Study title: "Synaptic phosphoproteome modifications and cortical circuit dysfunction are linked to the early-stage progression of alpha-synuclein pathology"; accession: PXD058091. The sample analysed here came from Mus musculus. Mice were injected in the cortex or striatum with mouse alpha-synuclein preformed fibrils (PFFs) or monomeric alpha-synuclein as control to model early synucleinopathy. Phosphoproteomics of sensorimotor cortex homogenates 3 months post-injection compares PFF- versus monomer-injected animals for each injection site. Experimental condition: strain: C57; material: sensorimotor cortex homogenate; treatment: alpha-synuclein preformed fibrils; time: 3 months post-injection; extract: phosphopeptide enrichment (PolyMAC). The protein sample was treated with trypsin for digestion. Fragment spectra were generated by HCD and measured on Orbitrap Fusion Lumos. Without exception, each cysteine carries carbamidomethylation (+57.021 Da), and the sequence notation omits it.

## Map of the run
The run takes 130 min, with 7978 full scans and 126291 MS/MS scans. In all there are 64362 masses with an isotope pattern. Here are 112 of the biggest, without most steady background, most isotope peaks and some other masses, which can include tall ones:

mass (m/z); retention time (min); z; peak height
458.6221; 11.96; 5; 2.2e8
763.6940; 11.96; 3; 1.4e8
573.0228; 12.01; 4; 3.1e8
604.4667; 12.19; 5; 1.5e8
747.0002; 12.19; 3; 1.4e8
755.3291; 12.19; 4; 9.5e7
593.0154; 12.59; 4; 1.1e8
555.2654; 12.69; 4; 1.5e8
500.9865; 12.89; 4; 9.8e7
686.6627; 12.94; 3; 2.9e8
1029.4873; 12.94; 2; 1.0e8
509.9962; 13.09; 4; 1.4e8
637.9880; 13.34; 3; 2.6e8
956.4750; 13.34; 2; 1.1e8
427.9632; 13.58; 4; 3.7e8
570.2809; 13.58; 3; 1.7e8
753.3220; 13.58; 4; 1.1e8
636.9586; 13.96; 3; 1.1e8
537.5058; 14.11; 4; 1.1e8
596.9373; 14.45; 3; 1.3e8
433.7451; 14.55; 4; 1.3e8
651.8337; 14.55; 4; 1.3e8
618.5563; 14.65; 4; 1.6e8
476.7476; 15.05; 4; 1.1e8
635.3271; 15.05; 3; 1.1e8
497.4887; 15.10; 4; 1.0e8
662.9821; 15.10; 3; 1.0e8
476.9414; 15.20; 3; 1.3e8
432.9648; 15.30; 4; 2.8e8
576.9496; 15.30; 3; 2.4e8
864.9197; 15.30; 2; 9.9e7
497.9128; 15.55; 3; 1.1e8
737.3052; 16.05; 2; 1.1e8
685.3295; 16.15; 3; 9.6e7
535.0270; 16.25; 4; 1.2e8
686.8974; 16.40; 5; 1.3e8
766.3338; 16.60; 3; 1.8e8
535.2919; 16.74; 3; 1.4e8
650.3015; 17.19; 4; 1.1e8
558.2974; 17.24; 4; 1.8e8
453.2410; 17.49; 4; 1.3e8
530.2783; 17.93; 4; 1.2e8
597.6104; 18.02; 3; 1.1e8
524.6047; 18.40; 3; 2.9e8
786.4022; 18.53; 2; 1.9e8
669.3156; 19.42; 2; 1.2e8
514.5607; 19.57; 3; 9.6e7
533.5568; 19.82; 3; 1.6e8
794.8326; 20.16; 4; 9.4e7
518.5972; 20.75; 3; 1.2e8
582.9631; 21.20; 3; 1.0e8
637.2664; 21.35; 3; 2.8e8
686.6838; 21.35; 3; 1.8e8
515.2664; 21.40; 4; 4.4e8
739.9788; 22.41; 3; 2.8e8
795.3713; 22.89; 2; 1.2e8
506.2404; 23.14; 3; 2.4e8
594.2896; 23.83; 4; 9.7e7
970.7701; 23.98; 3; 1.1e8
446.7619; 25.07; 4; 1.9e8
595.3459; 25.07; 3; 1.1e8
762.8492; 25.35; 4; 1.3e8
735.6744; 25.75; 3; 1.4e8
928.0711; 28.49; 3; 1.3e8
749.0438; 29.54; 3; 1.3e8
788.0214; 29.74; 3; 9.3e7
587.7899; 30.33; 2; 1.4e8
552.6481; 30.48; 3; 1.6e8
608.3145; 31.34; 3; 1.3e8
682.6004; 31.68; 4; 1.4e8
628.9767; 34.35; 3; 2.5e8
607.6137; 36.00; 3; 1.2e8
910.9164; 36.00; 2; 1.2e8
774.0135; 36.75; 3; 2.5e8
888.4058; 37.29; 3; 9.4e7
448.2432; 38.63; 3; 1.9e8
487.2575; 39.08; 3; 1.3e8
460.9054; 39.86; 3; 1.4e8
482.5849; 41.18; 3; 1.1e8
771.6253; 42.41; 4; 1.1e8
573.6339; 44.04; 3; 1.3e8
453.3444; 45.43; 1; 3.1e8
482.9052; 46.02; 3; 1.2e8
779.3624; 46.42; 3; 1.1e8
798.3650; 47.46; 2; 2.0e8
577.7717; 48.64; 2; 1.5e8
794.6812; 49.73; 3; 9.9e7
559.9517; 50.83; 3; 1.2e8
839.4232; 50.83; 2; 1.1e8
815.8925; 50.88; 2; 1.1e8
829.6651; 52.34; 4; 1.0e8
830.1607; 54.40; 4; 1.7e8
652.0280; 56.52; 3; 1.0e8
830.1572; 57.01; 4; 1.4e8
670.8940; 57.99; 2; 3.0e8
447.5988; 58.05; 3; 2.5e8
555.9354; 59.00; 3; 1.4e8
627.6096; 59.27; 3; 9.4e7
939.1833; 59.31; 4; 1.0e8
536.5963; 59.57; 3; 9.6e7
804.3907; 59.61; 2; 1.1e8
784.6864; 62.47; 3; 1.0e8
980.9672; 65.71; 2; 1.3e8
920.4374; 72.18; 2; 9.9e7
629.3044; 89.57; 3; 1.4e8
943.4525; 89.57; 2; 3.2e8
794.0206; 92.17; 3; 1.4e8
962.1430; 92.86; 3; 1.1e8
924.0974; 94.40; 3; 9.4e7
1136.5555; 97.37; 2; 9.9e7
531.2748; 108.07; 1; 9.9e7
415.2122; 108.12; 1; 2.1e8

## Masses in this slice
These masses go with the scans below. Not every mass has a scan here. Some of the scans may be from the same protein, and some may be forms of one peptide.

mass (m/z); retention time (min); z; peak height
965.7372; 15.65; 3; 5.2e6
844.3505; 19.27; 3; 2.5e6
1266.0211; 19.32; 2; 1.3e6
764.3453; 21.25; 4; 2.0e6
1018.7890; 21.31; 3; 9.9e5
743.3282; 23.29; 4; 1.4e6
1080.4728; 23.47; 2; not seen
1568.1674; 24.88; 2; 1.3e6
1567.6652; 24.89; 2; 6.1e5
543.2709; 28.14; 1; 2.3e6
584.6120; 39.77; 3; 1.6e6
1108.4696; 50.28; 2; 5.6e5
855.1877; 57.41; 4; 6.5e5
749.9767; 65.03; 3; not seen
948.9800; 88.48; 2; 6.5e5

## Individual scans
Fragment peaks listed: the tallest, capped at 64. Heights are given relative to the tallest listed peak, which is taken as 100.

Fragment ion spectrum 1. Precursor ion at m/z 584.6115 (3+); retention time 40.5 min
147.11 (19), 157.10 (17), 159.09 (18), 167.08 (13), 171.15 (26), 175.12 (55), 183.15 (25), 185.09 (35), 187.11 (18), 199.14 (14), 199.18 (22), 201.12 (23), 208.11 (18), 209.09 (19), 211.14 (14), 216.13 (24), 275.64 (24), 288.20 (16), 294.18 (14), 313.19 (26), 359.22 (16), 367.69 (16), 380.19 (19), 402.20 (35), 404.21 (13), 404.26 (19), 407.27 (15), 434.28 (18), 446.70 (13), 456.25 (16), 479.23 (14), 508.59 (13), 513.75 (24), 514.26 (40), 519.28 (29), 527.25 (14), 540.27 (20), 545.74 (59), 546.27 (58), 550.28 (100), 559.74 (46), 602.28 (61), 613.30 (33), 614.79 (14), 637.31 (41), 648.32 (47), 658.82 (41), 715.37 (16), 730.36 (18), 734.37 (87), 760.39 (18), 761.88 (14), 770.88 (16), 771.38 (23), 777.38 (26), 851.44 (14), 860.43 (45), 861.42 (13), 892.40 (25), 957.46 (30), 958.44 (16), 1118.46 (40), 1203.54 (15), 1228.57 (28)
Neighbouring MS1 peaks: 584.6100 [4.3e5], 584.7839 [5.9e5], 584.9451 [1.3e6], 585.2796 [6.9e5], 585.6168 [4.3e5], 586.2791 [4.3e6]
Possible peptides:
  LPSKPSSPGS(ph)PSPMFR [0.90]
  LPSKPSS(ph)PGSPSPMFR [0.05]
The site of the modification is ambiguous.
Peak assignments, taking the likeliest candidate:
- y1, 175.12
- a2, 183.15
- b2, 211.14
- y4²⁺, 275.64
- internal PSK, 313.19
- y6²⁺, 367.69
- y7-H3PO4²⁺, 402.20
- y9-H3PO4²⁺, 479.23
- y4, 550.28
- y12-H3PO4²⁺, 614.79
- y5, 637.31
- y6, 734.37
- y15-H3PO4²⁺, 770.88
- y15-H3PO4²⁺ isotope, 771.38
- y9-H3PO4, 957.46

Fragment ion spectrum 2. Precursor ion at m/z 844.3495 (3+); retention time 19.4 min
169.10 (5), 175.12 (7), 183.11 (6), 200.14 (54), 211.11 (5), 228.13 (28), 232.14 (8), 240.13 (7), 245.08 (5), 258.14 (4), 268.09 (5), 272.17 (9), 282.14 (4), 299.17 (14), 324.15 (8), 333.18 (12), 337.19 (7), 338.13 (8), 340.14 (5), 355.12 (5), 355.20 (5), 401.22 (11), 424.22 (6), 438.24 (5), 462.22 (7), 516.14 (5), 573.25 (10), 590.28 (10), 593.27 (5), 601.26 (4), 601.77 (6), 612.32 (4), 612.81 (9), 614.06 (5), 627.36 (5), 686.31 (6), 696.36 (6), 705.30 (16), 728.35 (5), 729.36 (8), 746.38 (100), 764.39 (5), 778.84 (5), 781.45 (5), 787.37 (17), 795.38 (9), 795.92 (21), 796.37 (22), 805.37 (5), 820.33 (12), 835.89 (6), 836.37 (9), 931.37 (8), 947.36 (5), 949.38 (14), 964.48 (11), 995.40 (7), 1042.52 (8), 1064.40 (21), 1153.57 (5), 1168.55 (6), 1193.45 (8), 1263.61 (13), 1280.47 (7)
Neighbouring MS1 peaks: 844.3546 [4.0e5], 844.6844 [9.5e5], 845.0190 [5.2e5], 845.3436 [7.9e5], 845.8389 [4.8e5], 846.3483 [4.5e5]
Possible peptides:
  NLAKPGVTS(ph)TSDSEDEDDQEGEK [0.35]
  NLAKPGVTSTS(ph)DSEDEDDQEGEK [0.30]
  NLAKPGVTST(ph)SDSEDEDDQEGEK [0.20]
  NLAKPGVT(ph)STSDSEDEDDQEGEK [0.05]
The site of the modification is ambiguous.
Peak assignments, taking the likeliest candidate:
- a2, 200.14
- b2-NH3, 211.11
- b2, 228.13
- y2-H2O, 258.14
- b3-NH3, 282.14
- b3, 299.17
- y3, 333.18
- internal PGVT, 355.20
- y4, 462.22
- y5-NH3, 573.25
- y5, 590.28
- y6, 705.30
- b8, 781.45
- y7, 820.33
- y8-H2O, 931.37
- y8, 949.38
- y9, 1064.40
- b12-H3PO4, 1153.57
- y10, 1193.45
- y11, 1280.47

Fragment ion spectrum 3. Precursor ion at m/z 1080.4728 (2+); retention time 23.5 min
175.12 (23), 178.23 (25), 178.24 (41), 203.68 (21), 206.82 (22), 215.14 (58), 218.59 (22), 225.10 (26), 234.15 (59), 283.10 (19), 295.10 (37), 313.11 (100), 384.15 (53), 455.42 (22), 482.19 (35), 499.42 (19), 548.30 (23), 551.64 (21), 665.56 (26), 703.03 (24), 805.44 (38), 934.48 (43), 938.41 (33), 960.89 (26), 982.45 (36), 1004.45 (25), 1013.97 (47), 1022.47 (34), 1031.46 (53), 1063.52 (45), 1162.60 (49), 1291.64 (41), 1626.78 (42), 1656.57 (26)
Possible peptides:
  QSNASS(ph)DVEVEEKETNVSK [0.50]
  QSNAS(ph)SDVEVEEKETNVSK [0.40]
The site of the modification is ambiguous.
Peak assignments, taking the likeliest candidate:
- y2, 234.15
- b3-NH3, 313.11
- b4-NH3, 384.15
- y5, 548.30
- y7, 805.44
- y8, 934.48
- y9, 1063.52
- y10, 1162.60
- y11, 1291.64

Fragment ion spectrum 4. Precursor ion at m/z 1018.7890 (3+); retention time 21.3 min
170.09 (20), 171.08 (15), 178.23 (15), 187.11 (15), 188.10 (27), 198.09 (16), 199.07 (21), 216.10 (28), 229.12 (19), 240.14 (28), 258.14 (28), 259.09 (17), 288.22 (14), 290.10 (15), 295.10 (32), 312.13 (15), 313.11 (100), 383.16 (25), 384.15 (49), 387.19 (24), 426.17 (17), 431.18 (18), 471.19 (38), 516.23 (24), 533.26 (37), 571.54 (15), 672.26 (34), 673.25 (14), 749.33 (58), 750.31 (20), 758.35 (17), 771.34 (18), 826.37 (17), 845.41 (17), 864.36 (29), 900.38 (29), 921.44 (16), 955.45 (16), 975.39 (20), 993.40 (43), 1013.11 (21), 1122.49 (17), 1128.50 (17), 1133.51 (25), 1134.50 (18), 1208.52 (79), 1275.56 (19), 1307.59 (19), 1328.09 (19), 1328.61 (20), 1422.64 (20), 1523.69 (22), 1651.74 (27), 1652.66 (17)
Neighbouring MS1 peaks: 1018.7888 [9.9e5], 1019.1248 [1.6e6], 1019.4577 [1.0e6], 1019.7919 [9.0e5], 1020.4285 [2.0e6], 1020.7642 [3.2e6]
Possible peptides:
  QSNASSDVEVEEKETNVSKEDTDQEEK [0.90]
Peak assignments:
- internal VS, 187.11
- a2, 188.10
- b2-H2O, 198.09
- b2-NH3, 199.07
- b2, 216.10
- internal VE, 229.12
- y2-H2O, 258.14
- internal EE, 259.09
- internal SSD, 290.10
- b3-H2O, 312.13
- b3-NH3, 313.11
- b4-H2O, 383.16
- b4-NH3, 384.15
- y3-H2O, 387.19
- internal SDVE, 431.18
- b5-NH3, 471.19
- y4-NH3, 516.23
- y4, 533.26
- b7-H2O, 672.26
- b7-NH3, 673.25
- y6, 749.33
- b8-H2O, 771.34
- y14²⁺, 826.37
- y7, 864.36
- b9-H2O, 900.38
- y8-H2O, 975.39
- y8, 993.40
- prec-NH3³⁺, 1013.11
- b11-H2O, 1128.50
- y19²⁺, 1133.51
- y10, 1208.52
- y22-NH3²⁺, 1275.56
- y11, 1307.59
- y14, 1651.74

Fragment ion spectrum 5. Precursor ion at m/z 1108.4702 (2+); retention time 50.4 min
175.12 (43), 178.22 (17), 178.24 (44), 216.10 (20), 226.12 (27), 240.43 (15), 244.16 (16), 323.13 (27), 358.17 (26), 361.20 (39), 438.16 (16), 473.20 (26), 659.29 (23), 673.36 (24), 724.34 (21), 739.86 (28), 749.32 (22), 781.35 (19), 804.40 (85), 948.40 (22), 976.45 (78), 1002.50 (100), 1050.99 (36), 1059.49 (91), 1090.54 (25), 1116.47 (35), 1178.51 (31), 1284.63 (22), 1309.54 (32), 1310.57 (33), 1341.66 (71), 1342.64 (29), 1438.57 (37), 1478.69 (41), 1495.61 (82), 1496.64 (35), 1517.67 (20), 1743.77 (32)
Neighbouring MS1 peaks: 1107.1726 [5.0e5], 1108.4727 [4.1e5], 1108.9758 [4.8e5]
Possible peptides:
  DNKDTFGEMSDGDMQEQLR [0.99]
Peak assignments:
- y1, 175.12
- b3, 358.17
- b4, 473.20
- y5, 673.36
- y6, 804.40
- y8, 976.45
- y10, 1178.51
- y11, 1309.54
- y12, 1438.57
- y13, 1495.61

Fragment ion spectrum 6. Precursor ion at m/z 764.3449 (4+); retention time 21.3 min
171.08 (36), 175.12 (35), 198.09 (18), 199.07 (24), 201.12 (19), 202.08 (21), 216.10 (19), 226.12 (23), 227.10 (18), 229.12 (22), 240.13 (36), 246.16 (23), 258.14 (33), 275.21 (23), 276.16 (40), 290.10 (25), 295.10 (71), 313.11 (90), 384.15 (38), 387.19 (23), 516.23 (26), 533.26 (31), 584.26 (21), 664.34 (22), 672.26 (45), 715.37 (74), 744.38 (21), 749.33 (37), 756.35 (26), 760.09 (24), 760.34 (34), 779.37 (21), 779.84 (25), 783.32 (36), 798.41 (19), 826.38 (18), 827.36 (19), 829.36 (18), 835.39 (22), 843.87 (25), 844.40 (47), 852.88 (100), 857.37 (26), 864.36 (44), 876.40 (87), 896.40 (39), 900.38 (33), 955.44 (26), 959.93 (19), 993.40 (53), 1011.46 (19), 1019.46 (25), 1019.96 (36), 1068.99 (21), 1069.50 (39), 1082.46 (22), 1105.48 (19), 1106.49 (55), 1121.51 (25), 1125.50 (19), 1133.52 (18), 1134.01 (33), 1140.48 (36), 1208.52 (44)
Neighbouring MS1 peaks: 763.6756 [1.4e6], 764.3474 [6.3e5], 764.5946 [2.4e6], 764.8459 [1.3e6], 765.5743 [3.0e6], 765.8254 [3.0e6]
The same neutral mass as scan 4, in a different charge state and at about the same time. The peaks in common include that scan's b2, y4, y6, y7, y8, y10, y14²⁺ and y19²⁺.
Possible peptides:
  QSNASSDVEVEEKETNVSKEDTDQEEK [0.90]
Peak assignments:
- b2-H2O, 198.09
- b2-NH3, 199.07
- b2, 216.10
- y2-H2O, 258.14
- y2, 276.16
- internal SSD, 290.10
- b3-NH3, 313.11
- b4-NH3, 384.15
- y3-H2O, 387.19
- y4-NH3, 516.23
- y4, 533.26
- b7-H2O, 672.26
- y6, 749.33
- prec-NH3⁴⁺, 760.09
- prec-NH3⁴⁺ isotope, 760.34
- y14²⁺, 826.38
- y7, 864.36
- b9-H2O, 900.38
- y8, 993.40
- y17²⁺, 1019.46
- y17²⁺ isotope, 1019.96
- y18²⁺, 1068.99
- y18²⁺ isotope, 1069.50
- y9, 1121.51
- y19²⁺, 1133.52
- y10, 1208.52

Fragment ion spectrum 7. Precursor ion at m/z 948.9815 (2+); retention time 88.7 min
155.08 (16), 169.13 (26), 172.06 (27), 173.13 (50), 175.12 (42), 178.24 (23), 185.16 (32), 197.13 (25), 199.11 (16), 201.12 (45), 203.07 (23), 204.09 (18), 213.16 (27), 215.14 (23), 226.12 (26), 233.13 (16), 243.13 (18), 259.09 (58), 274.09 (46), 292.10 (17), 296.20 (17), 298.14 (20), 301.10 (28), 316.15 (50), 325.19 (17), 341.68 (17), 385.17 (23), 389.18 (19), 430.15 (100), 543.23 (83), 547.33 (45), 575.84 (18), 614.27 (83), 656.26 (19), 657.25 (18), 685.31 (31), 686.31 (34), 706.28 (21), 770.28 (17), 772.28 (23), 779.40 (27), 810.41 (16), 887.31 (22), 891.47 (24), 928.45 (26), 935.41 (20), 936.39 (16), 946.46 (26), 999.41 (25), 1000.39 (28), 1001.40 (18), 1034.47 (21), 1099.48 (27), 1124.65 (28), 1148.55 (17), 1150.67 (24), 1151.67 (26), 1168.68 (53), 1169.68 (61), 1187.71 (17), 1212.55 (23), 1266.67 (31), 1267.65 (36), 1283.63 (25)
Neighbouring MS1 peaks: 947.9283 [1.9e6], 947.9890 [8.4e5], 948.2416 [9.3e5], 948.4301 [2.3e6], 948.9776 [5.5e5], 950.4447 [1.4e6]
Possible peptides:
  SLDSLDPAGLLTS(ph)PKFR [0.85]
Peak assignments:
- a2, 173.13
- y1, 175.12
- b2, 201.12
- internal PAG, 226.12
- b3-H2O, 298.14
- b3, 316.15
- b4-H2O, 385.17
- y4, 547.33
- y11-H3PO4, 1168.68
- y11-H3PO4 isotope, 1169.68
- y11, 1266.67

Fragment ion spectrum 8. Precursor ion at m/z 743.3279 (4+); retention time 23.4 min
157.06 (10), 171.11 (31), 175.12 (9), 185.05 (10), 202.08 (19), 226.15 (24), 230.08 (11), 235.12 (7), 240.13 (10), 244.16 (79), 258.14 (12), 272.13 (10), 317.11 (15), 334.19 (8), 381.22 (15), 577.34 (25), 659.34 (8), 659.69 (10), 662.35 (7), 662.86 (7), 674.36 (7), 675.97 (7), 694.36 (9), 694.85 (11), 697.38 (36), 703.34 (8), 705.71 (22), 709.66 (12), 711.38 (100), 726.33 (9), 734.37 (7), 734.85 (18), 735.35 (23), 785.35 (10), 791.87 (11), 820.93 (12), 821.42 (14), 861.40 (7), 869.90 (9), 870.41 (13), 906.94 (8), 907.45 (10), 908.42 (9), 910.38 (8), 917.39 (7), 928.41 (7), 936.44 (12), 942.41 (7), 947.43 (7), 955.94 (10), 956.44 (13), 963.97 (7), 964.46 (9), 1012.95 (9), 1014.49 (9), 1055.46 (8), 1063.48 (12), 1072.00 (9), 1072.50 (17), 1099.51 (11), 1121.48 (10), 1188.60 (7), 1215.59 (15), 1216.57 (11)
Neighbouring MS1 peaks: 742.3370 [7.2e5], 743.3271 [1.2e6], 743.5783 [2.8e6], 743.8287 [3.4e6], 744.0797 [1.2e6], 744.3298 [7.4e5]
Possible peptides:
  AVSNDNEDTNGDGVHEITSRDS(ph)PVHPK [0.75]
  AVSNDNEDTNGDGVHEITS(ph)RDSPVHPK [0.10]
  AVSNDNEDTNGDGVHEIT(ph)SRDSPVHPK [0.05]
The site of the modification is ambiguous.
Peak assignments, taking the likeliest candidate:
- b2, 171.11
- y2-H2O, 226.15
- internal GDG, 230.08
- b3-H2O, 240.13
- y2, 244.16
- b3, 258.14
- internal SND, 317.11
- internal PVH, 334.19
- y3, 381.22
- y5, 577.34
- y6-H2O, 726.33
- y13²⁺, 791.87
- y15-H3PO4²⁺, 820.93
- y15-H3PO4²⁺ isotope, 821.42
- y15-NH3²⁺, 861.40
- y17-H3PO4²⁺, 906.94
- y17-H3PO4²⁺ isotope, 907.45
- y17-NH3²⁺, 947.43
- y17²⁺, 955.94
- y17²⁺ isotope, 956.44
- y18-H3PO4²⁺, 963.97
- y18-H3PO4²⁺ isotope, 964.46
- y18²⁺, 1012.95
- y19-H3PO4²⁺, 1014.49
- y19²⁺, 1063.48
- y20-H3PO4²⁺, 1072.00
- y20-H3PO4²⁺ isotope, 1072.50

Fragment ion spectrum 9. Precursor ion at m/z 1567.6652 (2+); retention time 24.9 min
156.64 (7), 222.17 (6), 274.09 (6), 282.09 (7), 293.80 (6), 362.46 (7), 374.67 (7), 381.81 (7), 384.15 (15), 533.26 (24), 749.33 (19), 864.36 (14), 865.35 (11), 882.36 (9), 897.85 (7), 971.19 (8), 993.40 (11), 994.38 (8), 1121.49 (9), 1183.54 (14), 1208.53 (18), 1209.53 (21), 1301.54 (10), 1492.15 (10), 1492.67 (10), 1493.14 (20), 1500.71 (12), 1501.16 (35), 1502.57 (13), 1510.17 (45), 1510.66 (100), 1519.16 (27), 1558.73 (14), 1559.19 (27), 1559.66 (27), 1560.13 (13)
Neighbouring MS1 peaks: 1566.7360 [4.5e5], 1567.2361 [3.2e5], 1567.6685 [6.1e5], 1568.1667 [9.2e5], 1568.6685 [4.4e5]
Possible peptides:
  QSNASS(ph)DVEVEEKETNVSKEDTDQEEK [0.25]
  QSNAS(ph)SDVEVEEKETNVSKEDTDQEEK [0.20]
  QSNASSDVEVEEKET(ph)NVSKEDTDQEEK [0.10]
  QS(ph)NASSDVEVEEKETNVSKEDTDQEEK [0.05]
The site of the modification is ambiguous.
Peak assignments, taking the likeliest candidate:
- b4-NH3, 384.15
- y4, 533.26
- y6, 749.33
- y7, 864.36
- y8, 993.40
- y9, 1121.49
- y10, 1208.53
- y10 isotope, 1209.53
- b23²⁺, 1301.54

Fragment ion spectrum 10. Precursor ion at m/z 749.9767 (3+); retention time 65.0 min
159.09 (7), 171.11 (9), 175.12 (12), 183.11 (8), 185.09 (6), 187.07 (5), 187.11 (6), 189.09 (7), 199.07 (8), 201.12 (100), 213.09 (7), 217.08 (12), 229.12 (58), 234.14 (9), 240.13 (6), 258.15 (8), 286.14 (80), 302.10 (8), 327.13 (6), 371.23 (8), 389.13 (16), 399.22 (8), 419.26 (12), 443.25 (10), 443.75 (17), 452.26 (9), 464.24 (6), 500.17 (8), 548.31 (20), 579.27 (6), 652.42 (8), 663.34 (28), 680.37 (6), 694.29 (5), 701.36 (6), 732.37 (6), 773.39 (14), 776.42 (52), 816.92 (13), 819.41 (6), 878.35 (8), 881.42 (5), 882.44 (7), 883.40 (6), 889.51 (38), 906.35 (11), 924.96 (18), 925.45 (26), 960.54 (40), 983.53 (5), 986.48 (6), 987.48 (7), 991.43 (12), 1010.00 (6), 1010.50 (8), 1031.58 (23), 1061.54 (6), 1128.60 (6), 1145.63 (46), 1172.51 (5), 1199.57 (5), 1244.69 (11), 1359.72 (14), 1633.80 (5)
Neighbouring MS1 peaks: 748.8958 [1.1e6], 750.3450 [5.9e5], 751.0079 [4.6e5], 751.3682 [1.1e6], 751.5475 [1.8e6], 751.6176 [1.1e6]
Possible peptides:
  GSACGSRAPSEYGS(ph)HLNSSSR selected as M+1 [0.15]
  GSACGSRAPSEY(ph)GSHLNSSSR selected as M+1 [0.15]
  GSACGSRAPS(ph)EYGSHLNSSSR selected as M+1 [0.05]
The site of the modification is ambiguous.
Peak assignments, taking the likeliest candidate:
- y1, 175.12
- y6, 663.34
- b17²⁺, 906.35

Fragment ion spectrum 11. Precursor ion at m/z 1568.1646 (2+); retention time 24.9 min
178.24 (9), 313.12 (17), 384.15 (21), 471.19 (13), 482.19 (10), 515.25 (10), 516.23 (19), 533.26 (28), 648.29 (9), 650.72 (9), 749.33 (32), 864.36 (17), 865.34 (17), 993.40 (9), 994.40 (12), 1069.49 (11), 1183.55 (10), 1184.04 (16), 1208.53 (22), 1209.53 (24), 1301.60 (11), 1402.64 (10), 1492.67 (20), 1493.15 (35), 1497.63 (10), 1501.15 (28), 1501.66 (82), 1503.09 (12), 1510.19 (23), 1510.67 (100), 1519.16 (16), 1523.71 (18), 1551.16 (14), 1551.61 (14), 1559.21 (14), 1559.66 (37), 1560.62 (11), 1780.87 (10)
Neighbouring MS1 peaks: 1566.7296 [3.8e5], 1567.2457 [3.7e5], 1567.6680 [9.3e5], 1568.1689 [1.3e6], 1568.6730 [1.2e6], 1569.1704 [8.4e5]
Possible peptides:
  QSNASS(ph)DVEVEEKETNVSKEDTDQEEK selected as M+1 [0.30]
  QSNASSDVEVEEKET(ph)NVSKEDTDQEEK selected as M+1 [0.15]
  QSNAS(ph)SDVEVEEKETNVSKEDTDQEEK selected as M+1 [0.05]
The site of the modification is ambiguous.
Peak assignments, taking the likeliest candidate:
- b3-NH3, 313.12
- b4-NH3, 384.15
- b5-NH3, 471.19
- y4-H2O, 515.25
- y4-NH3, 516.23
- y4, 533.26
- y5, 648.29
- y6, 749.33
- y7, 864.36
- y8, 993.40
- y10, 1208.53
- y10 isotope, 1209.53

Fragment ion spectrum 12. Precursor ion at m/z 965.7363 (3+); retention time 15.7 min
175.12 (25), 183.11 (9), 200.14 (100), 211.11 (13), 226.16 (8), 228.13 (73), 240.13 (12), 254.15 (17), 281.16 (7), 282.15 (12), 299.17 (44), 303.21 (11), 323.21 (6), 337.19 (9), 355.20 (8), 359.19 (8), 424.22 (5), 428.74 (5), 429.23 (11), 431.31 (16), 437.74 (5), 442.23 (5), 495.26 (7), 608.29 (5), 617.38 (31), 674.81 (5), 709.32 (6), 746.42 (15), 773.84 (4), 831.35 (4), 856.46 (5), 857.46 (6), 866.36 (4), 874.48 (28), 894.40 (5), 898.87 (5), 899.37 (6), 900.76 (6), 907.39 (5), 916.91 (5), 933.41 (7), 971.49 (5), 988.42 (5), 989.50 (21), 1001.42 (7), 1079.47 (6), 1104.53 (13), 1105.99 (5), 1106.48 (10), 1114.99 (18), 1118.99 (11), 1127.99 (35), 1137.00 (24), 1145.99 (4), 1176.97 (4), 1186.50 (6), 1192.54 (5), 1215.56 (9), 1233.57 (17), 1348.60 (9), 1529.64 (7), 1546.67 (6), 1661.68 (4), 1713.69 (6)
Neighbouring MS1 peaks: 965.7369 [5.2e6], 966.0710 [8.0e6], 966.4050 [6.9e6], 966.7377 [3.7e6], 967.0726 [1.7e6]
Possible peptides:
  NLAKPGVTSTS(ph)DS(ph)EDEDDQEGEKKR [0.45]
  NLAKPGVTS(ph)TSDS(ph)EDEDDQEGEKKR [0.25]
  NLAKPGVT(ph)STSDS(ph)EDEDDQEGEKKR [0.20]
  NLAKPGVTST(ph)SDS(ph)EDEDDQEGEKKR [0.10]
The site of the modification is ambiguous.
Peak assignments, taking the likeliest candidate:
- y1, 175.12
- a2, 200.14
- b2-NH3, 211.11
- internal KP, 226.16
- b2, 228.13
- b5-NH3²⁺, 254.15
- b3-H2O, 281.16
- b3-NH3, 282.15
- b3, 299.17
- y2, 303.21
- internal PGVT, 355.20
- y7-H2O²⁺, 428.74
- y7-NH3²⁺, 429.23
- y3, 431.31
- y7²⁺, 437.74
- internal PGVTS, 442.23
- y8²⁺, 495.26
- y10-H2O²⁺, 608.29
- y5, 617.38
- y11²⁺, 674.81
- y6, 746.42
- y13-H3PO4²⁺, 773.84
- y14-H3PO4²⁺, 831.35
- y7-H2O, 856.46
- y7-NH3, 857.46
- y7, 874.48
- y8-H2O, 971.49
- y8, 989.50
- y9, 1104.53
- y10-H2O, 1215.56
- y10, 1233.57
- y11, 1348.60
- y13-H3PO4, 1546.67
- y14-H3PO4, 1661.68

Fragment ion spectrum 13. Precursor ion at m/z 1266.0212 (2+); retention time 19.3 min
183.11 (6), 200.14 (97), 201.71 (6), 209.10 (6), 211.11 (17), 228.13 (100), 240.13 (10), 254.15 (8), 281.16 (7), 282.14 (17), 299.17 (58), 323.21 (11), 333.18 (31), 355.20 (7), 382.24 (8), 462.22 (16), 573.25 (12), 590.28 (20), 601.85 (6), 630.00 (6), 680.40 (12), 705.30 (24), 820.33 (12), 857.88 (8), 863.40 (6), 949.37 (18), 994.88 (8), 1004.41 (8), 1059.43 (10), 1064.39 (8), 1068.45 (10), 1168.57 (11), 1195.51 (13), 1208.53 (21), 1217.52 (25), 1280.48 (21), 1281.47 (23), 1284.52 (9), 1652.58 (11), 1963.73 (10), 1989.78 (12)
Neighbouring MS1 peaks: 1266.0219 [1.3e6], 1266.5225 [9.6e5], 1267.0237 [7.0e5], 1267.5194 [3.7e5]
Possible peptides:
  NLAKPGVTSTS(ph)DSEDEDDQEGEK [0.40]
  NLAKPGVTS(ph)TSDSEDEDDQEGEK [0.30]
  NLAKPGVTST(ph)SDSEDEDDQEGEK [0.15]
  NLAKPGVT(ph)STSDSEDEDDQEGEK [0.10]
The site of the modification is ambiguous.
Peak assignments, taking the likeliest candidate:
- a2, 200.14
- b2-NH3, 211.11
- b2, 228.13
- internal PGV, 254.15
- b3-H2O, 281.16
- b3-NH3, 282.14
- b3, 299.17
- y3, 333.18
- internal PGVT, 355.20
- internal KPGV, 382.24
- y4, 462.22
- y5-NH3, 573.25
- y5, 590.28
- b7, 680.40
- y6, 705.30
- y7, 820.33
- y8, 949.37
- y9, 1064.39
- y11, 1280.48
- y15-H3PO4, 1652.58

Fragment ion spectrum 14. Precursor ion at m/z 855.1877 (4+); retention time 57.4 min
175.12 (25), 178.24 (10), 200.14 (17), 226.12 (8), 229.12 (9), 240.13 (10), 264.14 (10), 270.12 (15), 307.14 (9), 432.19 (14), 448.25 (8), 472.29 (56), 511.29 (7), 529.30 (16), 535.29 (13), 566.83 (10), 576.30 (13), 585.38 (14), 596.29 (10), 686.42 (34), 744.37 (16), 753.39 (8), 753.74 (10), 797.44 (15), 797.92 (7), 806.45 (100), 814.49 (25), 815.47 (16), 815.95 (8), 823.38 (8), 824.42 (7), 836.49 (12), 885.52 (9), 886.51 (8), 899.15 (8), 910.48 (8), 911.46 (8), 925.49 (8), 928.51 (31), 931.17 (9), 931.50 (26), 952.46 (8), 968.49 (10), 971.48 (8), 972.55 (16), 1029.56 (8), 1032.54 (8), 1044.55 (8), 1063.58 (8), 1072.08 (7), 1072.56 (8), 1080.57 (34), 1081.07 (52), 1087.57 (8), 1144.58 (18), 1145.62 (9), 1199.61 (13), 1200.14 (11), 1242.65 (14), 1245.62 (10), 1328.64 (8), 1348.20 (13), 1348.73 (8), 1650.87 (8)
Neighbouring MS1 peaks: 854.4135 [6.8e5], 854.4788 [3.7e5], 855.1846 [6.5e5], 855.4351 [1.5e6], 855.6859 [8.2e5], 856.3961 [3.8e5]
Possible peptides:
  AKVETPPLSAS(ph)PPQQRPPGPGTGDSAQTLPSLR [0.85]
  AKVETPPLS(ph)ASPPQQRPPGPGTGDSAQTLPSLR [0.15]
The site of the modification is ambiguous.
Peak assignments, taking the likeliest candidate:
- y1, 175.12
- b2, 200.14
- y4, 472.29
- b5-H2O, 511.29
- b5, 529.30
- y10-H2O²⁺, 535.29
- y5, 585.38
- y6, 686.42
- y7-NH3, 797.44
- y7, 814.49
- b8, 836.49
- y8, 885.52
- b27³⁺, 911.46
- y9, 972.55
- b11-H3PO4, 1063.58
- y21²⁺, 1080.57
- y21²⁺ isotope, 1081.07
- y10, 1087.57
- y11, 1144.58
- y25-H3PO4²⁺, 1242.65
- y12, 1245.62
- y17, 1650.87

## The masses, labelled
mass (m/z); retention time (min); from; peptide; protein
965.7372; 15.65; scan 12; NLAKPGVTSTS(ph)DS(ph)EDEDDQEGEKKR (site uncertain); Psip1
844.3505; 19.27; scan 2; NLAKPGVTS(ph)TSDSEDEDDQEGEK (site uncertain); Psip1
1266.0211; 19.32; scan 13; NLAKPGVTSTS(ph)DSEDEDDQEGEK (site uncertain); Psip1
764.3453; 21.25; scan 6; QSNASSDVEVEEKETNVSKEDTDQEEK; Psip1
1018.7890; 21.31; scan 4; QSNASSDVEVEEKETNVSKEDTDQEEK; Psip1
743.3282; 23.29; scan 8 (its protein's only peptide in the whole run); AVSNDNEDTNGDGVHEITSRDS(ph)PVHPK (site uncertain); Ahi1 (rests on one peptide)
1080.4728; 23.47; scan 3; QSNASS(ph)DVEVEEKETNVSK (site uncertain); Psip1
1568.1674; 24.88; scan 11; QSNASS(ph)DVEVEEKETNVSKEDTDQEEK selected as M+1 (only a guess); Psip1, if the peptide is right
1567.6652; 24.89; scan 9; QSNASS(ph)DVEVEEKETNVSKEDTDQEEK (only a guess); Psip1, if the peptide is right
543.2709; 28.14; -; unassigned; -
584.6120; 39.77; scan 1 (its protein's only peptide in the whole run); LPSKPSSPGS(ph)PSPMFR (site uncertain); Dennd4a (rests on one peptide)
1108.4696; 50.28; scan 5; DNKDTFGEMSDGDMQEQLR; Mxra7
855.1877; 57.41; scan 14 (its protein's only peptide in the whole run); AKVETPPLSAS(ph)PPQQRPPGPGTGDSAQTLPSLR (site uncertain); Tsc22d4 (rests on one peptide)
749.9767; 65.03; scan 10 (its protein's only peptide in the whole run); GSACGSRAPSEYGS(ph)HLNSSSR selected as M+1 (only a guess); Lrrfip1 (or a close relative), if the peptide is right (rests on one peptide)
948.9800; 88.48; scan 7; SLDSLDPAGLLTS(ph)PKFR; Dlgap1

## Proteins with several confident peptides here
- Scans 2, 3, 4, 6, 12 and 13: 4 peptides of PC4 and SFRS1-interacting protein (Psip1, Q99JF8). These scans cover residues 101-127 and 262-286 of its 528 residues. Scans 9 and 11 may belong here too.